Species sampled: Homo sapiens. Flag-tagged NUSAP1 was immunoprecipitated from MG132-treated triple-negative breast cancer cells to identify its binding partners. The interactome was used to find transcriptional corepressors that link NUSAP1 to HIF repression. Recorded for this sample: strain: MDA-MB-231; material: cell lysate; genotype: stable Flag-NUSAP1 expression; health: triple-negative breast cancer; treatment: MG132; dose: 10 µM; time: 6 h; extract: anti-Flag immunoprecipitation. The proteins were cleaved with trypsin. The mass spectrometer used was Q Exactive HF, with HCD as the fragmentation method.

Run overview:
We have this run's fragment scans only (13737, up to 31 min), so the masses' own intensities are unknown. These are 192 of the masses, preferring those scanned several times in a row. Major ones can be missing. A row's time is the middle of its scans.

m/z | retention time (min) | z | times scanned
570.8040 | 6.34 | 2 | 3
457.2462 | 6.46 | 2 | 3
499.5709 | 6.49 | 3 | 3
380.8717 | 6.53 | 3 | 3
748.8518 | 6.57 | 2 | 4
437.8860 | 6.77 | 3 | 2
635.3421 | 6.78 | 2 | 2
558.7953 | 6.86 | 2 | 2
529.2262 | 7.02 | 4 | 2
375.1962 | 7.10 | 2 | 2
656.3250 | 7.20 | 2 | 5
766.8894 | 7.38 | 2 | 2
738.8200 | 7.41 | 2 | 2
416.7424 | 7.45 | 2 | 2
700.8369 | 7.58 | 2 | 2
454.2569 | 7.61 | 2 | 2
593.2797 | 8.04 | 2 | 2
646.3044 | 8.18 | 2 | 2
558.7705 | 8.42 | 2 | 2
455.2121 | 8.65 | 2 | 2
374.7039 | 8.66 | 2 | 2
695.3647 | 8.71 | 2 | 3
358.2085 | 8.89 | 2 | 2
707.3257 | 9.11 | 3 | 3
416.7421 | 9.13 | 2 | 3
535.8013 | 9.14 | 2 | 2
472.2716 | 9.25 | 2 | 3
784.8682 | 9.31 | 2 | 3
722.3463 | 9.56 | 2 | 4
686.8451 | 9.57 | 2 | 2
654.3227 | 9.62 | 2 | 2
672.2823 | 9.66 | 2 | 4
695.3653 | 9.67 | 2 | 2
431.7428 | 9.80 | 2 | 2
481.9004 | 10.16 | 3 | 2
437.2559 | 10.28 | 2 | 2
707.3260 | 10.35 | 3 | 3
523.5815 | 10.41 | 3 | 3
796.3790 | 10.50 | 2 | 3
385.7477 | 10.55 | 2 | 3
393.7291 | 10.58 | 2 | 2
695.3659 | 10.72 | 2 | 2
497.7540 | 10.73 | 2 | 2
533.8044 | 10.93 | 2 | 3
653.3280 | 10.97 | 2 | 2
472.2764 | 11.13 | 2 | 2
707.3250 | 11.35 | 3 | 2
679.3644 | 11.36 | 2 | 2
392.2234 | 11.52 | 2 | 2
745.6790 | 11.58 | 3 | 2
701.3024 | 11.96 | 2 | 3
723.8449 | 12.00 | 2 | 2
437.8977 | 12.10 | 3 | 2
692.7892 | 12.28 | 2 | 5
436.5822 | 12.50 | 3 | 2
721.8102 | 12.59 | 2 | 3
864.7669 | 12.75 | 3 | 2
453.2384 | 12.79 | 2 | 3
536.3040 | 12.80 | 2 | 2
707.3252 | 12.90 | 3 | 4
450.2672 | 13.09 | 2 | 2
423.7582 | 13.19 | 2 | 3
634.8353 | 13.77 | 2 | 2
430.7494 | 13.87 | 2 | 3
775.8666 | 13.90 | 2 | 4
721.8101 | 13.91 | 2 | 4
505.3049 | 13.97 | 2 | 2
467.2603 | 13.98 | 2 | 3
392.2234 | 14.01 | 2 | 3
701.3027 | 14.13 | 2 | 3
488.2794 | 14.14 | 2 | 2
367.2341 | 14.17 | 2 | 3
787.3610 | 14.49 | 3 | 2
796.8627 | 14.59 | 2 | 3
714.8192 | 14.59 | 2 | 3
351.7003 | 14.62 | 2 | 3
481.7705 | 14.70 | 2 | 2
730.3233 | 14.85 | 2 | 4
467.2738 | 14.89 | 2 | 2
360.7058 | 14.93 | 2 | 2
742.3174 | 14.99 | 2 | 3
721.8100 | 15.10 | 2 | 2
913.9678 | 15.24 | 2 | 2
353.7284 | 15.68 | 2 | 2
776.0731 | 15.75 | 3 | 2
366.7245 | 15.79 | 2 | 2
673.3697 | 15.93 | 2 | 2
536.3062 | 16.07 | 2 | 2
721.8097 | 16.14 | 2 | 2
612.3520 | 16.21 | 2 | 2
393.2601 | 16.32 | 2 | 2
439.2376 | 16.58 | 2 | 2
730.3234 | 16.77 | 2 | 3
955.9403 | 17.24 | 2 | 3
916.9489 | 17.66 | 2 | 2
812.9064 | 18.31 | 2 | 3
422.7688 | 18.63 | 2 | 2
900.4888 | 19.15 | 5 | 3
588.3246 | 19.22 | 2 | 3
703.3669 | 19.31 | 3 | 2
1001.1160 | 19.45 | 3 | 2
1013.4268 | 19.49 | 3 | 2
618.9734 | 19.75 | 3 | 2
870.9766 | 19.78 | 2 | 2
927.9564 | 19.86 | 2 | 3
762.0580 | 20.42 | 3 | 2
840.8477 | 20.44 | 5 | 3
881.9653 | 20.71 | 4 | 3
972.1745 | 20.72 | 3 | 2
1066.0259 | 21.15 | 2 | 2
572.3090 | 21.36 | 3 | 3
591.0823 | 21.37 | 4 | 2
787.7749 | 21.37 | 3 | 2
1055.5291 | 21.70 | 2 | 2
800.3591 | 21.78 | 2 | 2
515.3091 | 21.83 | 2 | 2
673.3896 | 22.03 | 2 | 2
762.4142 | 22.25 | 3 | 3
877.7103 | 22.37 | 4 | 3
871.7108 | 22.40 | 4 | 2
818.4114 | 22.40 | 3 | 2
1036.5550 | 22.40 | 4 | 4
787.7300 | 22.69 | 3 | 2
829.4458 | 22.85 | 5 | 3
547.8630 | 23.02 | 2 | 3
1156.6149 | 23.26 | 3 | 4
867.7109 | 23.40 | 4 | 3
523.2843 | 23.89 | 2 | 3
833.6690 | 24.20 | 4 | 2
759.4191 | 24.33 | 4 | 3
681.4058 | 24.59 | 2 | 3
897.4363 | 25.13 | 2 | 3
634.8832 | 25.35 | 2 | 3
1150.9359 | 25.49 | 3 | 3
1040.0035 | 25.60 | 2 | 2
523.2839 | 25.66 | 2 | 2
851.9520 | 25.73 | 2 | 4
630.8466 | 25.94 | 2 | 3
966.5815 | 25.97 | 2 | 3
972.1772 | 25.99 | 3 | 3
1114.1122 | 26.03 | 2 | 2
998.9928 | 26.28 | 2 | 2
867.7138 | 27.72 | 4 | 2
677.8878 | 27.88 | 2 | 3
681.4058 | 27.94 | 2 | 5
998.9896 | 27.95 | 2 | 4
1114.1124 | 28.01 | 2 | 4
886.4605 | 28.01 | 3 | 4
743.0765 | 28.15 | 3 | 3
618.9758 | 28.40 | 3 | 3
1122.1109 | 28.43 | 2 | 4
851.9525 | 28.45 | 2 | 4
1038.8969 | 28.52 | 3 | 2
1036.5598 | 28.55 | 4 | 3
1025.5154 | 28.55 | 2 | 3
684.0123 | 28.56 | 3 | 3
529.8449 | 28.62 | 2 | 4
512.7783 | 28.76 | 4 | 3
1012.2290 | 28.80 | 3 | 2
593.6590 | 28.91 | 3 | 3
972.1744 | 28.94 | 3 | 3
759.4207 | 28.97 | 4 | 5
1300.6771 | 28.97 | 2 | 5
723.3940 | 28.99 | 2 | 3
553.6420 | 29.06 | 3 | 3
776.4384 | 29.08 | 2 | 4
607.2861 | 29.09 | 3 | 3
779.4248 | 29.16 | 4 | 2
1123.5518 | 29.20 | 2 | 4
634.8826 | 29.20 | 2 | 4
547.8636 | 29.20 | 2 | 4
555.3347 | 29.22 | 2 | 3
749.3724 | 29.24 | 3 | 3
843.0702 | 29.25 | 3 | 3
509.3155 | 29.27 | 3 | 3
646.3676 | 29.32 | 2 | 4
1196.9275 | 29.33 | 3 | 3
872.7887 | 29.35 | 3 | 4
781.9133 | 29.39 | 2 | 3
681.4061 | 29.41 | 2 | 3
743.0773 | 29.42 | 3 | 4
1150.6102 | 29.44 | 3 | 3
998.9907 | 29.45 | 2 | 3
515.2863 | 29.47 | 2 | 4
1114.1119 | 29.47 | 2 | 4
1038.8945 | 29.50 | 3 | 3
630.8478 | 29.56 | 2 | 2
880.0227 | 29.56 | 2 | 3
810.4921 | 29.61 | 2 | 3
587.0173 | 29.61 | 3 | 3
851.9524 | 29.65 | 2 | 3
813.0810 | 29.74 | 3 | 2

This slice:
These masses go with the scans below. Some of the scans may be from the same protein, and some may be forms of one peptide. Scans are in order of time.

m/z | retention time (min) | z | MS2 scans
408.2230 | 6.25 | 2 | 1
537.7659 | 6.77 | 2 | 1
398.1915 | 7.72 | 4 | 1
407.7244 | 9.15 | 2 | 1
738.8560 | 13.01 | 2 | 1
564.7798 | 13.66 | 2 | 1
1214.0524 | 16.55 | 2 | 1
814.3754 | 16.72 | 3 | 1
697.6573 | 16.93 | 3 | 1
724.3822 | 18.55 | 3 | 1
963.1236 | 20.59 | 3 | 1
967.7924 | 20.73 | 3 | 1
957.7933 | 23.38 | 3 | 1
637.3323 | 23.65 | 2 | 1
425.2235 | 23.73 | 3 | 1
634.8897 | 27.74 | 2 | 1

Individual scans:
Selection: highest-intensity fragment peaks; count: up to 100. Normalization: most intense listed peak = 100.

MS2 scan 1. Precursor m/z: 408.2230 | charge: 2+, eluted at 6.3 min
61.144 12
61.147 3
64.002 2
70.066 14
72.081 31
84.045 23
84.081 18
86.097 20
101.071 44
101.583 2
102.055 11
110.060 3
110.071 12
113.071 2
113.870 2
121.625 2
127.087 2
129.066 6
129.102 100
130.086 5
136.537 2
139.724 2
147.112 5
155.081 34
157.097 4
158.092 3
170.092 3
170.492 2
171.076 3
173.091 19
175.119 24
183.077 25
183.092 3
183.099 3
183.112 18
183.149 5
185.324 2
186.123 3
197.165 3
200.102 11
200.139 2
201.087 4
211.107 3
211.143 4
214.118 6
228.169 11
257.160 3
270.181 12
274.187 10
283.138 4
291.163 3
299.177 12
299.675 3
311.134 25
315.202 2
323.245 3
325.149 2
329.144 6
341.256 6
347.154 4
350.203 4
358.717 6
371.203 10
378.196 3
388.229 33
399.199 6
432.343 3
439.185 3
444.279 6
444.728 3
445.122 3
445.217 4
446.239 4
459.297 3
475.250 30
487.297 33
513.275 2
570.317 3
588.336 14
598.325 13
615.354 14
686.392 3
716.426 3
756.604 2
Annotated peaks: 175.119 (y1 +R), 274.187 (y2 +V), 388.229 (y3 +N), 487.297 (y4 +V), 615.354 (y5 +Q), 686.392 (y6 +A), 201.087 (b2 +EA), 329.144 (b3 +Q), 158.092 (y1-NH3), 257.160 (y2-NH3), 371.203 (y3-NH3), 598.325 (y5-NH3), 183.077 (b2-H2O), 311.134 (b3-H2O), 102.055 (a1), 173.091 (a2), 72.081 (immonium V), 84.045 (immonium E-H2O), 101.071 (immonium Q)
Likeliest peptide: EAQVNVR
Probability correct: 0.99
Also possible: none found
Source protein: Thyroid hormone receptor-associated protein 3 (THRAP3, Q9Y2W1)

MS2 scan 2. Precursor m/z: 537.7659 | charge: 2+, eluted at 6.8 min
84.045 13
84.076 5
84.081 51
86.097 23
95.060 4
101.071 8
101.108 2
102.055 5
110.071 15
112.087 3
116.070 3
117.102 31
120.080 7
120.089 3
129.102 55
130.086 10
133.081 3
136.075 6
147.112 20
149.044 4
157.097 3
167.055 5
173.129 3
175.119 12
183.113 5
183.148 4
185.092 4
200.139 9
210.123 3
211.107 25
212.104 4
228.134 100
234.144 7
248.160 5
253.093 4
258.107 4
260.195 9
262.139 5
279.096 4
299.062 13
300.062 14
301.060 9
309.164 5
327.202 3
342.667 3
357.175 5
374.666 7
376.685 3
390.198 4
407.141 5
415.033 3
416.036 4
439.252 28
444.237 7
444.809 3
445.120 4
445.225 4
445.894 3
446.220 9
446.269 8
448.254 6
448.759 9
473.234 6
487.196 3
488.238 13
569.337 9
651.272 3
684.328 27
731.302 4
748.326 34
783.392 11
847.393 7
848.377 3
Annotated peaks: 147.112 (y1 +K), 262.139 (y2 +D), 390.198 (y3 +Q), 651.272 (y5 +NM[Oxidation]), 748.326 (y6 +P), 374.666 (y6^2), 847.393 (y7 +V), 228.134 (b2 +VQ), 327.202 (b3 +V), 129.102 (y1-H2O), 130.086 (y1-NH3), 473.234 (y4-CH4SO), 684.328 (y6-CH4SO), 731.302 (y6-NH3), 342.667 (y6-CH4SO^2), 783.392 (y7-CH4SO), 210.123 (b2-H2O), 211.107 (b2-NH3), 200.139 (a2), 487.196 (int(PNM[Oxidation]Q)), 84.045 (immonium Q-NH3), 84.081 (immonium K-NH3), 101.071 (immonium Q), 101.108 (immonium K)
Likeliest peptide: VQVPNM[Oxidation]QDK
Probability correct: 0.99
Also possible: none found
Source protein: Splicing factor 3A subunit 1 (SF3A1, Q15459)

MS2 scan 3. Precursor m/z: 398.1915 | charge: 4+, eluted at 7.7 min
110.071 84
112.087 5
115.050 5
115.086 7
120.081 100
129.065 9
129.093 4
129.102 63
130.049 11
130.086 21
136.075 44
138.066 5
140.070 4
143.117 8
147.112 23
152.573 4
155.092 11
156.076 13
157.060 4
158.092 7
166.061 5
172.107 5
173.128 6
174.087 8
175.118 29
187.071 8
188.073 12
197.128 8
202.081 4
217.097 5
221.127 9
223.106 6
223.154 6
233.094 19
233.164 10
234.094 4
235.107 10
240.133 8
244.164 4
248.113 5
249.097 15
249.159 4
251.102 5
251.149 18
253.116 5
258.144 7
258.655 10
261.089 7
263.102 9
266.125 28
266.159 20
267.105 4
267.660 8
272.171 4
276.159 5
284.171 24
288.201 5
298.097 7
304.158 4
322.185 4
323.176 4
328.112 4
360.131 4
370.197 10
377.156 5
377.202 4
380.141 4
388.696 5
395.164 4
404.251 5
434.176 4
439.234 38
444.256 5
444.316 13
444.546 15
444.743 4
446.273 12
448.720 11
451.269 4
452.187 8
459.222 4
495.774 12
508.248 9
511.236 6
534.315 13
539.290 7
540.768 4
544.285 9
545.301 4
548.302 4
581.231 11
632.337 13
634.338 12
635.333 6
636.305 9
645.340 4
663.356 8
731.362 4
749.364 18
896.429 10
Annotated peaks: 147.112 (y1 +K), 276.159 (y2 +E), 404.251 (y3 +K), 634.338 (y5 +TE), 749.364 (y6 +D), 896.429 (y7 +F), 448.720 (y7^2), 266.125 (b2 +HQ), 395.164 (b3 +E), 452.187 (b4 +G), 581.231 (b5 +E), 129.102 (y1-H2O), 130.086 (y1-NH3), 258.144 (y2-H2O), 731.362 (y6-H2O), 248.113 (b2-H2O), 249.097 (b2-NH3), 377.156 (b3-H2O), 434.176 (b4-H2O), 110.071 (immonium H), 120.081 (immonium F)
Likeliest peptide: HQEGEIFDTEKEK
Probability correct: 0.99
Also possible: none found
Source protein: Large ribosomal subunit protein eL6 (RPL6, Q02878)

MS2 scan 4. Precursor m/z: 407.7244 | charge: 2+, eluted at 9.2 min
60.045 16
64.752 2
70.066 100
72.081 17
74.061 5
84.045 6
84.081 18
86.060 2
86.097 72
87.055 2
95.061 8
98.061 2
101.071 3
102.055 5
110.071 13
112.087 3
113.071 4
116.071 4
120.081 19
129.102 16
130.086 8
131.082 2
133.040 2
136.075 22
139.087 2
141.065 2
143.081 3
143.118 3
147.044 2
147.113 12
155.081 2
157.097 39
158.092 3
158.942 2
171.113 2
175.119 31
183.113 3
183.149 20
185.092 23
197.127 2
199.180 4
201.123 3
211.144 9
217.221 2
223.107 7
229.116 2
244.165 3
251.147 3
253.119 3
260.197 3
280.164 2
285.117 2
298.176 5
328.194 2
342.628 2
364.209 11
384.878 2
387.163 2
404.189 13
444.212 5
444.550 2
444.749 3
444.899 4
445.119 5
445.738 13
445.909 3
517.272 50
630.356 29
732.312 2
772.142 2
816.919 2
Annotated peaks: 175.119 (y1 +R), 404.189 (y3 +ND), 517.272 (y4 +L), 630.356 (y5 +L), 364.209 (y6^2 +P), 185.092 (b2 +SP), 298.176 (b3 +L), 158.092 (y1-NH3), 387.163 (y3-NH3), 280.164 (b3-H2O), 60.045 (a1), 157.097 (a2), 183.149 (int(PL-CO)), 211.144 (int(PL)), 70.066 (immonium P), 86.097 (immonium L/I), 87.055 (immonium N), 112.087 (immonium R-NH3)
Likeliest peptide: SPLLNDR
Probability correct: 0.90
Also possible: none found
Source protein: Serine/threonine-protein kinase PRP4 homolog (PRP4K, Q13523)

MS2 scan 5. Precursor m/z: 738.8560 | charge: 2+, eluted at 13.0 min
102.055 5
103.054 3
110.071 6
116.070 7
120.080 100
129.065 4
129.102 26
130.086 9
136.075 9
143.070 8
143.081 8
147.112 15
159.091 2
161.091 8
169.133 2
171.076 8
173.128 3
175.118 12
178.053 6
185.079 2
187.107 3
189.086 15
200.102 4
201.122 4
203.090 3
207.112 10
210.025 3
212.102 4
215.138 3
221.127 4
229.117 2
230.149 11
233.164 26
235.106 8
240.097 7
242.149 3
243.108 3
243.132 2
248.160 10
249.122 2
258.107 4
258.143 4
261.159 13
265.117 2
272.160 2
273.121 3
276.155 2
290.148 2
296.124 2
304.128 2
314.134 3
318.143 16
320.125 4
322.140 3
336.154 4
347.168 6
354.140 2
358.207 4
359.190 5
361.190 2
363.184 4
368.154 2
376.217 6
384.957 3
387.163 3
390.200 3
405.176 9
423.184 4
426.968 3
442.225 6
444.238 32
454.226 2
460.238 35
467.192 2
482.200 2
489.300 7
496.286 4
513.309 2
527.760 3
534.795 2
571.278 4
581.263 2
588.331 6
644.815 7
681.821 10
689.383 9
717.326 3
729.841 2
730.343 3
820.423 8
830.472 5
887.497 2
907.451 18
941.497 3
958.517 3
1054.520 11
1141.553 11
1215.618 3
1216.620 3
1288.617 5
Annotated peaks: 147.112 (y1 +K), 276.155 (y2 +E), 363.184 (y3 +S), 460.238 (y4 +P), 588.331 (y5 +K), 689.383 (y6 +T), 820.423 (y7 +M), 907.451 (y8 +S), 454.226 (y8^2), 1054.520 (y9 +F), 527.760 (y9^2), 1141.553 (y10 +S), 571.278 (y10^2), 1288.617 (y11 +F), 644.815 (y11^2), 189.086 (b2 +ST), 336.154 (b3 +F), 423.184 (b4 +S), 129.102 (y1-H2O), 130.086 (y1-NH3), 258.143 (y2-H2O), 442.225 (y4-H2O), 171.076 (b2-H2O), 318.143 (b3-H2O), 405.176 (b4-H2O), 161.091 (a2), 729.841 (precursor-H2O^2), 730.343 (precursor-NH3^2), 207.112 (int(FS-CO)), 221.127 (int(TF-CO)), 230.149 (int(TK)), 235.106 (int(FS)), 249.122 (int(TF)), 296.124 (int(PSE-H2O)), 304.128 (int(SFS-H2O)), 314.134 (int(PSE)), 320.125 (int(SMT)), 322.140 (int(SFS)), 361.190 (int(MTK)), 467.192 (int(FSMT)), 102.055 (immonium E), 120.080 (immonium F)
Likeliest peptide: STFSFSMTKPSEK
Probability correct: 0.99
Also possible: none found
Source protein: Nuclear pore complex protein Nup153 (NUP153, P49790)
Looks chimeric with: FLEQQNQVLQTK [z=2] - 248.160 (y2), 261.159 (b2), 376.217 (y3), 390.200 (b3), 489.300 (y4), 830.472 (y7)

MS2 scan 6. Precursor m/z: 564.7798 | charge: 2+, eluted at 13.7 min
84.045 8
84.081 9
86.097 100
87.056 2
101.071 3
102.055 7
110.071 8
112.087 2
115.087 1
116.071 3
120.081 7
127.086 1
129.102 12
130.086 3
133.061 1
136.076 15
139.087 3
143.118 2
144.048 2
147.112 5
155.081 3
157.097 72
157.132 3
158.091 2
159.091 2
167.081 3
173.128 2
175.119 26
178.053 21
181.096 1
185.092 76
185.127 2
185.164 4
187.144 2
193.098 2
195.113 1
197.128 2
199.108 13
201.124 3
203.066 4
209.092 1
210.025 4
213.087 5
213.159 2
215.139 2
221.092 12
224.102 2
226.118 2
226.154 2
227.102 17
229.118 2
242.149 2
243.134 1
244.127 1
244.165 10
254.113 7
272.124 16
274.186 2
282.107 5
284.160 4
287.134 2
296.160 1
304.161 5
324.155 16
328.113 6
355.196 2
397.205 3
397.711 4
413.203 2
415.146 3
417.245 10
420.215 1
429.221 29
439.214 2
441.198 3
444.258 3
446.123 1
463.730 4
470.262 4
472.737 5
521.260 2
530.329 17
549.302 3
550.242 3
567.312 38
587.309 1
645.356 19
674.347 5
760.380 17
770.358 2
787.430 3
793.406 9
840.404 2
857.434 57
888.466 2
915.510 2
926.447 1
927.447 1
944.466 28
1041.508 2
Annotated peaks: 175.119 (y1 +R), 304.161 (y2 +E), 417.245 (y3 +L), 530.329 (y4 +I), 645.356 (y5 +D), 760.380 (y6 +D), 857.434 (y7 +P), 429.221 (y7^2), 944.466 (y8 +S), 472.737 (y8^2), 521.260 (y9^2 +P), 185.092 (b2 +SP), 272.124 (b3 +S), 158.091 (y1-NH3), 287.134 (y2-NH3), 840.404 (y7-NH3), 420.215 (y7-H2O^2), 926.447 (y8-H2O), 927.447 (y8-NH3), 463.730 (y8-H2O^2), 167.081 (b2-H2O), 254.113 (b3-H2O), 157.097 (a2), 244.127 (a3), 201.124 (int(DI-CO)), 213.087 (int(PD)), 215.139 (int(LE-CO)), 229.118 (int(DI)), 243.134 (int(LE)), 328.113 (int(PDD)), 415.146 (int(SPDD)), 441.198 (int(PDDI)), 84.045 (immonium E-H2O), 86.097 (immonium L/I), 102.055 (immonium E), 112.087 (immonium R-NH3)
Likeliest peptide: SPSPDDILER
Probability correct: 0.99
Also possible: none found
Source protein: Serine/threonine-protein kinase PRP4 homolog (PRP4K, Q13523)

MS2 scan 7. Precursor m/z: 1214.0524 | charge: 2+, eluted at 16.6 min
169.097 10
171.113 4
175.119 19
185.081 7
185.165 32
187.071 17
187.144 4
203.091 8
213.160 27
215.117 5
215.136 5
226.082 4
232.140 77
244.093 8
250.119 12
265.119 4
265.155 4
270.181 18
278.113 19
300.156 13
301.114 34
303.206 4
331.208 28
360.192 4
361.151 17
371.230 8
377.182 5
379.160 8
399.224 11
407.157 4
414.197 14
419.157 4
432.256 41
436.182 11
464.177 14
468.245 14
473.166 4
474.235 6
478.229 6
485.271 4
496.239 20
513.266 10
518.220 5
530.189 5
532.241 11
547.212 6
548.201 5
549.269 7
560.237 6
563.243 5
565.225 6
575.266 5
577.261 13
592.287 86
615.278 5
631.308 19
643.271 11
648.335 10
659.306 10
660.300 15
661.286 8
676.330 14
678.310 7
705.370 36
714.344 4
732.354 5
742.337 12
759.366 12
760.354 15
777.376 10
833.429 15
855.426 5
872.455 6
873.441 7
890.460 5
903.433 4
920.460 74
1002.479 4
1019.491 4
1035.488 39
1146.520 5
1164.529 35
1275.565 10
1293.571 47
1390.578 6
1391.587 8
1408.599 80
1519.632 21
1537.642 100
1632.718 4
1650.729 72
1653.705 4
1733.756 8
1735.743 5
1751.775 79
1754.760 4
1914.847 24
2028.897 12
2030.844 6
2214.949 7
Annotated peaks: 175.119 (y1 +R), 232.140 (y2 +G), 331.208 (y3 +V), 432.256 (y4 +T), 592.287 (y5 +C[Carbamidomethyl]), 705.370 (y6 +I), 833.429 (y7 +Q), 920.460 (y8 +S), 1035.488 (y9 +D), 1164.529 (y10 +E), 1293.571 (y11 +E), 1408.599 (y12 +D), 1537.642 (y13 +E), 1650.729 (y14 +L), 1751.775 (y15 +T), 1914.847 (y16 +Y), 2028.897 (y17 +N), 2214.949 (y19 +GE), 213.160 (b2 +VL), 270.181 (b3 +G), 399.224 (b4 +E), 513.266 (b5 +N), 676.330 (b6 +Y), 777.376 (b7 +T), 890.460 (b8 +L), 215.117 (y2-NH3), 575.266 (y5-NH3), 903.433 (y8-NH3), 1146.520 (y10-H2O), 1275.565 (y11-H2O), 1390.578 (y12-H2O), 1519.632 (y13-H2O), 1632.718 (y14-H2O), 1733.756 (y15-H2O), 496.239 (b5-NH3), 659.306 (b6-NH3), 759.366 (b7-H2O), 760.354 (b7-NH3), 872.455 (b8-H2O), 873.441 (b8-NH3), 1002.479 (b9-NH3), 185.165 (a2), 371.230 (a4), 485.271 (a5), 648.335 (a6), 171.113 (int(LG)), 187.071 (int(GE)), 226.082 (int(EN-H2O)), 244.093 (int(EN)), 250.119 (int(NY-CO)), 265.119 (int(YT)), 278.113 (int(NY)), 300.156 (int(LGE)), 301.114 (int(GEN)), 361.151 (int(C[Carbamidomethyl]TV)), 379.160 (int(NYT)), 407.157 (int(ENY)), 414.197 (int(LGEN)), 464.177 (int(GENY)), 474.235 (int(IC[Carbamidomethyl]TV)), 1391.587 (y12-H2O+i)
Likeliest peptide: VLGENYTLEDEEDSQIC[Carbamidomethyl]TVGR
Probability correct: 0.99
Also possible: none found
Source protein: 116 kDa U5 small nuclear ribonucleoprotein component (EFTUD2, Q15029)

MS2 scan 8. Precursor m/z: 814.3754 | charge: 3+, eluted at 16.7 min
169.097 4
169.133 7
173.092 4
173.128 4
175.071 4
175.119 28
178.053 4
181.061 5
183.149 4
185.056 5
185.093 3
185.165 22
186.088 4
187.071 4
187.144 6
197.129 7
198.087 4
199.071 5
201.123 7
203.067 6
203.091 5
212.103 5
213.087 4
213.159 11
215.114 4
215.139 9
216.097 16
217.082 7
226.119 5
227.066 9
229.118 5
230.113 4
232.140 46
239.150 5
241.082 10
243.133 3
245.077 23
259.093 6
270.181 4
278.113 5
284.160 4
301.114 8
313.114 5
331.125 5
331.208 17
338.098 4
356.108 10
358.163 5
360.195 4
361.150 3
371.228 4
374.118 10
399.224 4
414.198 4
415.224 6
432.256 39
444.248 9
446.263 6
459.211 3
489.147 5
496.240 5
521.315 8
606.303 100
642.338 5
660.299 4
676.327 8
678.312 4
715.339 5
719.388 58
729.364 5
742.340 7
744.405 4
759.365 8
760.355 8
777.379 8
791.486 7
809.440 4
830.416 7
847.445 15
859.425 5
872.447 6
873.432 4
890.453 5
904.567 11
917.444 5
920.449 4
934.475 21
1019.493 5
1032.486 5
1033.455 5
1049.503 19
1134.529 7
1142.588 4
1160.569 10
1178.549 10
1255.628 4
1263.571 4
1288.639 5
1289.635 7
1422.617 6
Relative to scan 7, the neutral mass is about 14.01 Da heavier. Shared peaks include scan 7's b4, b6, b7, b8, y1, y2, y3 and y4. Shifted by that mass: scan 7's y5 to 606.303, y6 to 719.388, y7 to 847.445, y8 to 934.475, y9 to 1049.503.
Annotated peaks: 175.119 (y1 +R), 232.140 (y2 +G), 331.208 (y3 +V), 432.256 (y4 +T), 606.303 (y5 +C[Propionamide]), 719.388 (y6 +I), 360.195 (y6^2), 847.445 (y7 +Q), 934.475 (y8 +S), 1049.503 (y9 +D), 1178.549 (y10 +E), 1422.617 (y12 +DE), 213.159 (b2 +VL), 270.181 (b3 +G), 399.224 (b4 +E), 676.327 (b6 +NY), 777.379 (b7 +T), 890.453 (b8 +L), 1134.529 (b10 +ED), 1263.571 (b11 +E), 215.114 (y2-NH3), 830.416 (y7-NH3), 917.444 (y8-NH3), 1032.486 (y9-NH3), 496.240 (b5-NH3), 759.365 (b7-H2O), 760.355 (b7-NH3), 872.447 (b8-H2O), 873.432 (b8-NH3), 185.165 (a2), 371.228 (a4), 173.128 (int(TV-CO)), 175.071 (int(DS-CO)), 185.056 (int(DS-H2O)), 187.071 (int(GE)), 187.144 (int(TL-CO)), 197.129 (int(TL-H2O)), 198.087 (int(SQ-H2O)), 201.123 (int(TV)), 203.067 (int(DS)), 215.139 (int(TL)), 216.097 (int(SQ)), 217.082 (int(ED-CO)), 227.066 (int(ED-H2O)), 241.082 (int(EE-H2O)), 243.133 (int(LE)), 245.077 (int(ED)), 259.093 (int(EE)), 278.113 (int(NY)), 301.114 (int(GEN)), 313.114 (int(DSQ-H2O)), 331.125 (int(DSQ)), 356.108 (int(EDE-H2O)), 358.163 (int(LED)), 374.118 (int(EDE)), 414.198 (int(LGEN)), 459.211 (int(TLED)), 489.147 (int(DEED))
Likeliest peptide: VLGENYTLEDEEDSQIC[Propionamide]TVGR
Probability correct: 0.90
Also possible: none found
Source protein: 116 kDa U5 small nuclear ribonucleoprotein component (EFTUD2, Q15029)

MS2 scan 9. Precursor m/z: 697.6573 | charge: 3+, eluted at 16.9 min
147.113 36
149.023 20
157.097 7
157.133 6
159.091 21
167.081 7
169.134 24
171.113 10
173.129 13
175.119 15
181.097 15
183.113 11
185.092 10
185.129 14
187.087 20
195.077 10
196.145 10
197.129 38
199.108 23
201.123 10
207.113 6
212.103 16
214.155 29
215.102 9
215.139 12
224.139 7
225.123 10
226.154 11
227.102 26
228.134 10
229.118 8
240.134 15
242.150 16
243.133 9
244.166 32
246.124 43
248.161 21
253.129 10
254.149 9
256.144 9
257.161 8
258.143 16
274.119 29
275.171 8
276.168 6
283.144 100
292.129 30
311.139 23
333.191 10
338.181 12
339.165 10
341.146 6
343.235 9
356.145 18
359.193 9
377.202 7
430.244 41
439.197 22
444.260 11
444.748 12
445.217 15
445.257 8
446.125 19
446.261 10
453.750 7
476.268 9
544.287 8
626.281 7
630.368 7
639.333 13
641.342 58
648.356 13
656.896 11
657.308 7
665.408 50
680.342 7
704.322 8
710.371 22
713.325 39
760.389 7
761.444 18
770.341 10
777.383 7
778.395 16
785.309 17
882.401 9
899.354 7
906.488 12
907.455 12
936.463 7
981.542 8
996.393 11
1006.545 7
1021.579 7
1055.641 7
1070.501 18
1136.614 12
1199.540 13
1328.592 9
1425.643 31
Annotated peaks: 147.113 (y1 +K), 333.191 (y2 +W), 430.244 (y3 +P), 544.287 (y4 +N), 641.342 (y5 +P), 778.395 (y6 +H), 1070.501 (y8 +YE), 1199.540 (y9 +E), 1328.592 (y10 +E), 1425.643 (y11 +P), 713.325 (y11^2), 770.341 (y12^2 +N), 311.139 (b2 +FY), 439.197 (b3 +Q), 207.113 (y3-NH3^2), 445.217 (y7-H2O^2), 704.322 (y11-H2O^2), 882.401 (y14-NH3^2), 283.144 (a2), 341.146 (int(NPE)), 356.145 (int(PEE)), 785.309 (int(PEEYEH)), 159.091 (immonium W)
Likeliest peptide: FYQINPEEYEHPNPWK
Probability correct: 0.99
Also possible: none found
Source protein: F-box only protein 11 (FBXO11, Q86XK2)

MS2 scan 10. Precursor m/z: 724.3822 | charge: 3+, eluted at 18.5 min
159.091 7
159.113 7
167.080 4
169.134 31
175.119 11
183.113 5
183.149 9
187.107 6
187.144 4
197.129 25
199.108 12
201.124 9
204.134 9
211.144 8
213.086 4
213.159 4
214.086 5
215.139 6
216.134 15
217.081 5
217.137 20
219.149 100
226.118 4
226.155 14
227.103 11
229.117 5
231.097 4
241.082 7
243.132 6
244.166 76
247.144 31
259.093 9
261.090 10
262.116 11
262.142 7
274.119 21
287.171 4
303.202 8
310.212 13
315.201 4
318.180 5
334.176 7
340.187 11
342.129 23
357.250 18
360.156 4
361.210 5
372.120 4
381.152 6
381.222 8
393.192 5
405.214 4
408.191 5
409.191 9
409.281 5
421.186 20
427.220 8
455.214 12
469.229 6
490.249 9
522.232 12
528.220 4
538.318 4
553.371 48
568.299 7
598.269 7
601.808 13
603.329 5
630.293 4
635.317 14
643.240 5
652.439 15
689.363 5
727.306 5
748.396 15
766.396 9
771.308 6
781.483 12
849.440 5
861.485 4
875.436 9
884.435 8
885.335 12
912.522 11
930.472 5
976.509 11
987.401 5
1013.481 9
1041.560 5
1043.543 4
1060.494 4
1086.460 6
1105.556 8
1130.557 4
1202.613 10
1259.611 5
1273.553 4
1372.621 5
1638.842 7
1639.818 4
Annotated peaks: 244.166 (y2 +PK), 357.250 (y3 +L), 553.371 (y5 +PV), 652.439 (y6 +V), 781.483 (y7 +E), 912.522 (y8 +M), 1041.560 (y9 +E), 1638.842 (y14), 247.144 (b2 +FV), 318.180 (b3 +A), 405.214 (b4 +S), 1259.611 (b11), 226.155 (y2-H2O), 219.149 (a2), 287.171 (int(ASK)), 310.212 (int(PVL)), 340.187 (int(PLE)), 409.281 (int(VPVL)), 469.229 (int(PLEE)), 598.269 (int(PLEEE))
Likeliest peptide: FVASKPLEEEEMEVPVLPK
Probability correct: 0.99
Also possible: none found
Source protein: Nuclear pore complex protein Nup153 (NUP153, P49790)

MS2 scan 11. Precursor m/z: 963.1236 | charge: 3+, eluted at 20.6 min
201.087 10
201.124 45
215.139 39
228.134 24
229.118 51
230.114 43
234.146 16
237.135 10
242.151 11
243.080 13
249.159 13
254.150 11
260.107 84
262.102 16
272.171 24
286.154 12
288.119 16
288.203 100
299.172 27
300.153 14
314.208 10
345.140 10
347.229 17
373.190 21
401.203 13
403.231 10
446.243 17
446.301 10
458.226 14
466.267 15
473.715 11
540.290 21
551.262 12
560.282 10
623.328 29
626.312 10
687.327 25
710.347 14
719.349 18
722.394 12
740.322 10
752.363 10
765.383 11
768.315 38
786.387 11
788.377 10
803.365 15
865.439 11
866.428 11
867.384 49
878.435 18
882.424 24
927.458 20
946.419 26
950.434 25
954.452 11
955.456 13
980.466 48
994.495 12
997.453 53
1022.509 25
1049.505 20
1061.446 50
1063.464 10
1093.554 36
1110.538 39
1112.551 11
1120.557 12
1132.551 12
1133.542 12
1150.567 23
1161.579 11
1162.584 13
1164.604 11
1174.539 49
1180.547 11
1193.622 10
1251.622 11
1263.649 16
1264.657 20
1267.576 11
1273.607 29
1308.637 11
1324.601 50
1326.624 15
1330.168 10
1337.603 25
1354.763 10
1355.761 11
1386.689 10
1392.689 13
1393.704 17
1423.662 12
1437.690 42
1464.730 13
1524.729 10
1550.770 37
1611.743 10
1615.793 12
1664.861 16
Annotated peaks: 288.203 (y2 +LR), 403.231 (y3 +D), 540.290 (y4 +H), 687.327 (y5 +M[Oxidation]), 786.387 (y6 +V), 946.419 (y7 +C[Carbamidomethyl]), 473.715 (y7^2), 1061.446 (y8 +D), 1174.539 (y9 +L), 1337.603 (y10 +Y), 954.452 (y16^2), 229.118 (b2 +VE), 768.315 (b7), 867.384 (b8 +V), 980.466 (b9 +I), 1093.554 (b10 +L), 1150.567 (b11 +G), 1251.622 (b12 +T), 626.312 (b12^2), 1308.637 (b13 +G), 1437.690 (b14 +E), 719.349 (b14^2), 1550.770 (b15 +L), 623.328 (y5-CH4SO), 722.394 (y6-CH4SO), 882.424 (y7-CH4SO), 997.453 (y8-CH4SO), 1110.538 (y9-CH4SO), 1273.607 (y10-CH4SO), 1386.689 (y11-CH4SO), 1120.557 (y19-NH3^2), 1132.551 (b11-H2O), 710.347 (b14-H2O^2), 201.124 (a2), 740.322 (a7), 288.119 (int(TGE)), 300.153 (int(GEL)), 345.140 (int(GTGE)), 401.203 (int(TGEL))
Likeliest peptide: VEESGEHVILGTGELYLDC[Carbamidomethyl]VM[Oxidation]HDLR
Probability correct: 0.99
Also possible: none found
Source protein: 116 kDa U5 small nuclear ribonucleoprotein component (EFTUD2, Q15029)

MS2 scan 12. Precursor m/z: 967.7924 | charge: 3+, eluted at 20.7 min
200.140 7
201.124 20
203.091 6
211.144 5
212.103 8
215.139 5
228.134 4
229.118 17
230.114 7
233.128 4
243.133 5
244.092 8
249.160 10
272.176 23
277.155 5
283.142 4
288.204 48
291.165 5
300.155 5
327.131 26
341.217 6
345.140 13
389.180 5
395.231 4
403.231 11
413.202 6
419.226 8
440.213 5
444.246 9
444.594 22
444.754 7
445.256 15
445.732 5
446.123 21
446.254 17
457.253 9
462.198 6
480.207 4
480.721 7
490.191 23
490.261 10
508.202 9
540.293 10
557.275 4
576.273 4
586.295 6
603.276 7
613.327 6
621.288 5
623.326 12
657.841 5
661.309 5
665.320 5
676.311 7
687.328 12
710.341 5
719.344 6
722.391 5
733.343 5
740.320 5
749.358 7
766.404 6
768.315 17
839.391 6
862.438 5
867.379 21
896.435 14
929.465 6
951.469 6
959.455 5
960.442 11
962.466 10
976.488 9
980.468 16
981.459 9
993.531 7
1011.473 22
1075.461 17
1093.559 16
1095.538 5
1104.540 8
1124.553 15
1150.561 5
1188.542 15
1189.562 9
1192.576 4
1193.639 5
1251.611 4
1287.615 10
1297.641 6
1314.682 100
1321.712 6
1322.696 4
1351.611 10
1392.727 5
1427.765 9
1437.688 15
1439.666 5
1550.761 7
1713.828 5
Relative to scan 11, this peptide measures about 14.01 Da heavier. Shared peaks include that scan's b12, b14, b14^2, b15, y2, y3, y4 and y5. Shifted by that mass, divided by the ion's charge: that scan's y7 to 960.442, y7^2 to 480.721, y8 to 1075.461, y9 to 1188.542, y10 to 1351.611.
Annotated peaks: 288.204 (y2 +LR), 403.231 (y3 +D), 540.293 (y4 +H), 687.328 (y5 +M[Oxidation]), 960.442 (y7 +C[Propionamide]V), 480.721 (y7^2), 1075.461 (y8 +D), 1188.542 (y9 +L), 1351.611 (y10 +Y), 676.311 (y10^2), 229.118 (b2 +VE), 768.315 (b7), 867.379 (b8 +V), 980.468 (b9 +I), 1093.559 (b10 +L), 1150.561 (b11 +G), 1251.611 (b12 +T), 1437.688 (b14 +GE), 719.344 (b14^2), 1550.761 (b15 +L), 1713.828 (b16 +Y), 623.326 (y5-CH4SO), 722.391 (y6-CH4SO), 896.435 (y7-CH4SO), 1011.473 (y8-CH4SO), 1124.553 (y9-CH4SO), 1287.615 (y10-CH4SO), 962.466 (b9-H2O), 710.341 (b14-H2O^2), 201.124 (a2), 740.320 (a7), 839.391 (a8), 300.155 (int(GEL)), 345.140 (int(GTGE))
Likeliest peptide: VEESGEHVILGTGELYLDC[Propionamide]VM[Oxidation]HDLR
Probability correct: 0.75
Also possible: none found
Source protein: 116 kDa U5 small nuclear ribonucleoprotein component (EFTUD2, Q15029), if the peptide is right

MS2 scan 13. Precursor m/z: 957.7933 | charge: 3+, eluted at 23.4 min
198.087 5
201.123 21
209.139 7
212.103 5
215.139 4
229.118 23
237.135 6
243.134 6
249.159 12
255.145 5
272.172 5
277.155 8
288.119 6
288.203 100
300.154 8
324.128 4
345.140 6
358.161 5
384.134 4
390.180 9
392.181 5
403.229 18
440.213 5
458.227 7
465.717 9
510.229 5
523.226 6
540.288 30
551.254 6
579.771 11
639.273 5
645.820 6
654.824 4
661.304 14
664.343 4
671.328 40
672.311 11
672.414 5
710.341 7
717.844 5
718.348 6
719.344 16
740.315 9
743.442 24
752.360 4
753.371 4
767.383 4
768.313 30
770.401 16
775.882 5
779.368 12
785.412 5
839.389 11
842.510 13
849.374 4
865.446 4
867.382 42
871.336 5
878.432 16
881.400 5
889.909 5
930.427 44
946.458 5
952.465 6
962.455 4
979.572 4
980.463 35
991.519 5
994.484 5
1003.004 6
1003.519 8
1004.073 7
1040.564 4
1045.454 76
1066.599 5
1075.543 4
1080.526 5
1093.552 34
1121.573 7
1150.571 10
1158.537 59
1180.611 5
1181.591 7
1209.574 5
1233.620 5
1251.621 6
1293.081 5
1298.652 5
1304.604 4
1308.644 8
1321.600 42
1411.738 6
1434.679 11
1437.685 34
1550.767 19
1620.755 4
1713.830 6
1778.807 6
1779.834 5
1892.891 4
Against scan 11, the neutral mass is about 15.99 Da lighter. Shared peaks include that scan's b12, b13, b14, b14^2, b15, y2, y3 and y4. Shifted by that mass, divided by the ion's charge: that scan's y5 to 671.328, y6 to 770.401, y7 to 930.427, y7^2 to 465.717, y8 to 1045.454.
Annotated peaks: 288.203 (y2 +LR), 403.229 (y3 +D), 540.288 (y4 +H), 671.328 (y5 +M), 770.401 (y6 +V), 930.427 (y7 +C[Carbamidomethyl]), 465.717 (y7^2), 1045.454 (y8 +D), 523.226 (y8^2), 1158.537 (y9 +L), 579.771 (y9^2), 1321.600 (y10 +Y), 661.304 (y10^2), 1434.679 (y11 +L), 717.844 (y11^2), 1620.755 (y13 +GE), 1778.807 (y15 +GT), 889.909 (y15^2), 946.458 (y16^2 +L), 1003.004 (y17^2 +I), 229.118 (b2 +VE), 358.161 (b3 +E), 768.313 (b7), 867.382 (b8 +V), 980.463 (b9 +I), 1093.552 (b10 +L), 1150.571 (b11 +G), 1251.621 (b12 +T), 1308.644 (b13 +G), 654.824 (b13^2), 1437.685 (b14 +E), 719.344 (b14^2), 1550.767 (b15 +L), 775.882 (b15^2), 1713.830 (b16 +Y), 753.371 (y6-NH3), 881.400 (y15-NH3^2), 994.484 (y17-NH3^2), 849.374 (b8-H2O), 962.455 (b9-H2O), 1075.543 (b10-H2O), 645.820 (b13-H2O^2), 710.341 (b14-H2O^2), 201.123 (a2), 740.315 (a7), 839.389 (a8), 952.465 (a9), 209.139 (int(HV-CO)), 215.139 (int(EL-CO)), 237.135 (int(HV)), 243.134 (int(EL)), 249.159 (int(LY-CO)), 277.155 (int(LY)), 288.119 (int(TGE)), 300.154 (int(GEL)), 324.128 (int(GEH)), 345.140 (int(GTGE)), 384.134 (int(MHD)), 392.181 (int(YLD)), 718.348 (y11^2+i)
Likeliest peptide: VEESGEHVILGTGELYLDC[Carbamidomethyl]VMHDLR
Probability correct: 0.99
Also possible: none found
Source protein: 116 kDa U5 small nuclear ribonucleoprotein component (EFTUD2, Q15029)

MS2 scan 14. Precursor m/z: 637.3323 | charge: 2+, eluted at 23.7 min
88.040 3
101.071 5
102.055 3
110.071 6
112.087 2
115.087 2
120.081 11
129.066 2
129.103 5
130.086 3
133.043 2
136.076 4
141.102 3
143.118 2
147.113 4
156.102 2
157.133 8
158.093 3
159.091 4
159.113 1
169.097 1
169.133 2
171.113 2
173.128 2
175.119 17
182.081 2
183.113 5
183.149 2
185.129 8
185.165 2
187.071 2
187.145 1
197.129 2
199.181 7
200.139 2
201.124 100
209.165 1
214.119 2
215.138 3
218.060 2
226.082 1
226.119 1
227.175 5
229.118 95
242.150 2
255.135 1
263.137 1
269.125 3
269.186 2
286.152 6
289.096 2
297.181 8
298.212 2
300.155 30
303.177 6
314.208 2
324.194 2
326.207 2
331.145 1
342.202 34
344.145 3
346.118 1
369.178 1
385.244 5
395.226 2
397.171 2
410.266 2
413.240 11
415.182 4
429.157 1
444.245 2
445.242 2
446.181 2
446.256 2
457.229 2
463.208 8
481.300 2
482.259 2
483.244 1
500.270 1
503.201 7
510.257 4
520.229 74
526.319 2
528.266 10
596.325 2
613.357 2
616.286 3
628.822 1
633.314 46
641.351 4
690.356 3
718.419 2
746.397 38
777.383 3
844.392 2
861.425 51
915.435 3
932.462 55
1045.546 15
Annotated peaks: 175.119 (y1 +R), 303.177 (y2 +Q), 463.208 (y3 +C[Carbamidomethyl]), 520.229 (y4 +G), 633.314 (y5 +I), 746.397 (y6 +L), 861.425 (y7 +D), 932.462 (y8 +A), 1045.546 (y9 +L), 229.118 (b2 +DL), 342.202 (b3 +L), 413.240 (b4 +A), 528.266 (b5 +D), 641.351 (b6 +L), 158.093 (y1-NH3), 286.152 (y2-NH3), 446.181 (y3-NH3), 503.201 (y4-NH3), 616.286 (y5-NH3), 844.392 (y7-NH3), 915.435 (y8-NH3), 324.194 (b3-H2O), 395.226 (b4-H2O), 510.257 (b5-H2O), 88.040 (a1), 201.124 (a2), 314.208 (a3), 385.244 (a4), 500.270 (a5), 613.357 (a6), 628.822 (precursor-NH3^2), 143.118 (int(IG-CO)), 157.133 (int(LA-CO)), 171.113 (int(IG)), 185.129 (int(LA)), 187.071 (int(AD)), 199.181 (int(LL-CO)), 218.060 (int(GC[Carbamidomethyl])), 227.175 (int(LL)), 289.096 (int(C[Carbamidomethyl]Q)), 298.212 (int(LLA)), 300.155 (int(LAD)), 331.145 (int(IGC[Carbamidomethyl])), 346.118 (int(GC[Carbamidomethyl]Q)), 101.071 (immonium Q), 112.087 (immonium R-NH3), 133.043 (immonium C(cam))
Likeliest peptide: DLLADLIGC[Carbamidomethyl]QR
Probability correct: 0.99
Also possible: none found
Source protein: Serine/threonine-protein kinase PRP4 homolog (PRP4K, Q13523)

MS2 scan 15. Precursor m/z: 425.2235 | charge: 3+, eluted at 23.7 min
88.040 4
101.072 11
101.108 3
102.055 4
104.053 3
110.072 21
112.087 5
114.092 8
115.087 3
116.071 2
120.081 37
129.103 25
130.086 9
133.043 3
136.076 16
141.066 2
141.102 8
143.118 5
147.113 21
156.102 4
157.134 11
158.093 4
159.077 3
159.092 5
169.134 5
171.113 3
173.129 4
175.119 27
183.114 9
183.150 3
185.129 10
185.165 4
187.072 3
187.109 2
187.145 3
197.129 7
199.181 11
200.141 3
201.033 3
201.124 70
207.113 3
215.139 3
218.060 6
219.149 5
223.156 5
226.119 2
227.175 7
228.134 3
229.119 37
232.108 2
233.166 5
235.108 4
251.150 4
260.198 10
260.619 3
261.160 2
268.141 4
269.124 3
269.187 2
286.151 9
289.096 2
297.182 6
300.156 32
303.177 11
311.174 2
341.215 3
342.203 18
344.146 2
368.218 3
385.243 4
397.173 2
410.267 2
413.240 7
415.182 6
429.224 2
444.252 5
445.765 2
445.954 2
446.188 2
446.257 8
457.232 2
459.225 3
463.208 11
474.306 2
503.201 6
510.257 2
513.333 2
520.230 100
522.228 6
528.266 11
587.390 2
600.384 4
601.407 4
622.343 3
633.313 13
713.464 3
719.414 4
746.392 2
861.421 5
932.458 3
The same neutral mass as scan 14, at another charge and at about the same time. The peaks in common include scan 14's y1, y2, y3, y4, y5, y6, y7 and y8.
Annotated peaks: 175.119 (y1 +R), 303.177 (y2 +Q), 463.208 (y3 +C[Carbamidomethyl]), 232.108 (y3^2), 520.230 (y4 +G), 260.619 (y4^2), 633.313 (y5 +I), 746.392 (y6 +L), 861.421 (y7 +D), 932.458 (y8 +A), 229.119 (b2 +DL), 342.203 (b3 +L), 413.240 (b4 +A), 528.266 (b5 +D), 158.093 (y1-NH3), 286.151 (y2-NH3), 503.201 (y4-NH3), 510.257 (b5-H2O), 88.040 (a1), 201.124 (a2), 385.243 (a4), 143.118 (int(IG-CO)), 157.134 (int(LA-CO)), 159.077 (int(AD-CO)), 171.113 (int(IG)), 185.129 (int(LA)), 187.072 (int(AD)), 199.181 (int(LL-CO)), 218.060 (int(GC[Carbamidomethyl])), 227.175 (int(LL)), 289.096 (int(C[Carbamidomethyl]Q)), 300.156 (int(LAD)), 101.072 (immonium Q), 112.087 (immonium R-NH3), 133.043 (immonium C(cam))
Likeliest peptide: DLLADLIGC[Carbamidomethyl]QR
Probability correct: 0.99
Also possible: none found
Source protein: Serine/threonine-protein kinase PRP4 homolog (PRP4K, Q13523)

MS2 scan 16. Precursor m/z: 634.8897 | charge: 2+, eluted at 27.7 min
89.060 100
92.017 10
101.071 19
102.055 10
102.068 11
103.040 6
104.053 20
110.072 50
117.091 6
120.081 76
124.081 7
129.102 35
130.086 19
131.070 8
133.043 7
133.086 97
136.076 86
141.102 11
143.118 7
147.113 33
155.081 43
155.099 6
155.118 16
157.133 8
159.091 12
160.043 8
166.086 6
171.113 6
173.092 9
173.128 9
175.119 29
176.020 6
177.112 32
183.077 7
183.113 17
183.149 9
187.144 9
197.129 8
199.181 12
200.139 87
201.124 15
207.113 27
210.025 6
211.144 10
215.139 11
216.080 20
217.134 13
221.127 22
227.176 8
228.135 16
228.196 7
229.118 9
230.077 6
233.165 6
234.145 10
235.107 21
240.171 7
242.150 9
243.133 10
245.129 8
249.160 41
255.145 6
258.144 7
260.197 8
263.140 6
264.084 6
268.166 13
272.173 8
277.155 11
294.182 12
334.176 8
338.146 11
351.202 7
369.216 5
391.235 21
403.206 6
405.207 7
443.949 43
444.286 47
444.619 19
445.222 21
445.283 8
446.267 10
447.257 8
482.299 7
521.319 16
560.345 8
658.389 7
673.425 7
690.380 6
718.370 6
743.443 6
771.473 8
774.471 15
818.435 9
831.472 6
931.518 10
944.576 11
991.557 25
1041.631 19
Annotated peaks: -
Likeliest peptide: no reliable match
A peptide near this m/z would explain some peaks: NIPGITLLNVSK [z=2] - 147.113 (y1), 228.135 (b2), 234.145 (y2), 447.257 (y4), 673.425 (y6), 774.471 (y7), 944.576 (y9), 1041.631 (y10)

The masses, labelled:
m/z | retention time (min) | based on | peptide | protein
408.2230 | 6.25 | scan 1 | EAQVNVR | THRAP3
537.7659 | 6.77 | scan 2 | VQVPNM[Oxidation]QDK | SF3A1
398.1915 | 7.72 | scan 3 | HQEGEIFDTEKEK | RPL6
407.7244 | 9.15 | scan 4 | SPLLNDR | PRP4K
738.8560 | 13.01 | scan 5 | STFSFSMTKPSEK | NUP153
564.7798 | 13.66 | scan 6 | SPSPDDILER | PRP4K
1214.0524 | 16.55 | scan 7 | VLGENYTLEDEEDSQIC[Carbamidomethyl]TVGR | EFTUD2
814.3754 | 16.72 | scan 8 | VLGENYTLEDEEDSQIC[Propionamide]TVGR | EFTUD2
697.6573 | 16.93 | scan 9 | FYQINPEEYEHPNPWK | FBXO11
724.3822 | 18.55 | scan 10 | FVASKPLEEEEMEVPVLPK | NUP153
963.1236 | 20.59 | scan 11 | VEESGEHVILGTGELYLDC[Carbamidomethyl]VM[Oxidation]HDLR | EFTUD2
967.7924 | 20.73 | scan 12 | VEESGEHVILGTGELYLDC[Propionamide]VM[Oxidation]HDLR (uncertain) | EFTUD2, if the peptide is right
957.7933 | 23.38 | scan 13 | VEESGEHVILGTGELYLDC[Carbamidomethyl]VMHDLR | EFTUD2
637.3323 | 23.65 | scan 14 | DLLADLIGC[Carbamidomethyl]QR | PRP4K
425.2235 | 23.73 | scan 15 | DLLADLIGC[Carbamidomethyl]QR | PRP4K
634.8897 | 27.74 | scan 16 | no label | -

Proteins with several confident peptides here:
- Scans 4, 6, 14 and 15: 3 peptides of Serine/threonine-protein kinase PRP4 homolog (PRP4K, Q13523). These scans cover residues 368-374, 578-587 and 954-964 of its 1007 residues.
- Scans 5 and 10: 2 peptides of Nuclear pore complex protein Nup153 (NUP153, P49790). These scans cover residues 456-474 and 1149-1161 of its 1475 residues.
- Scans 7, 8, 11 and 13: 2 peptides of 116 kDa U5 small nuclear ribonucleoprotein component (EFTUD2, Q15029). These scans cover residues 509-529 and 621-645 of its 972 residues. Scan 12 may belong here too.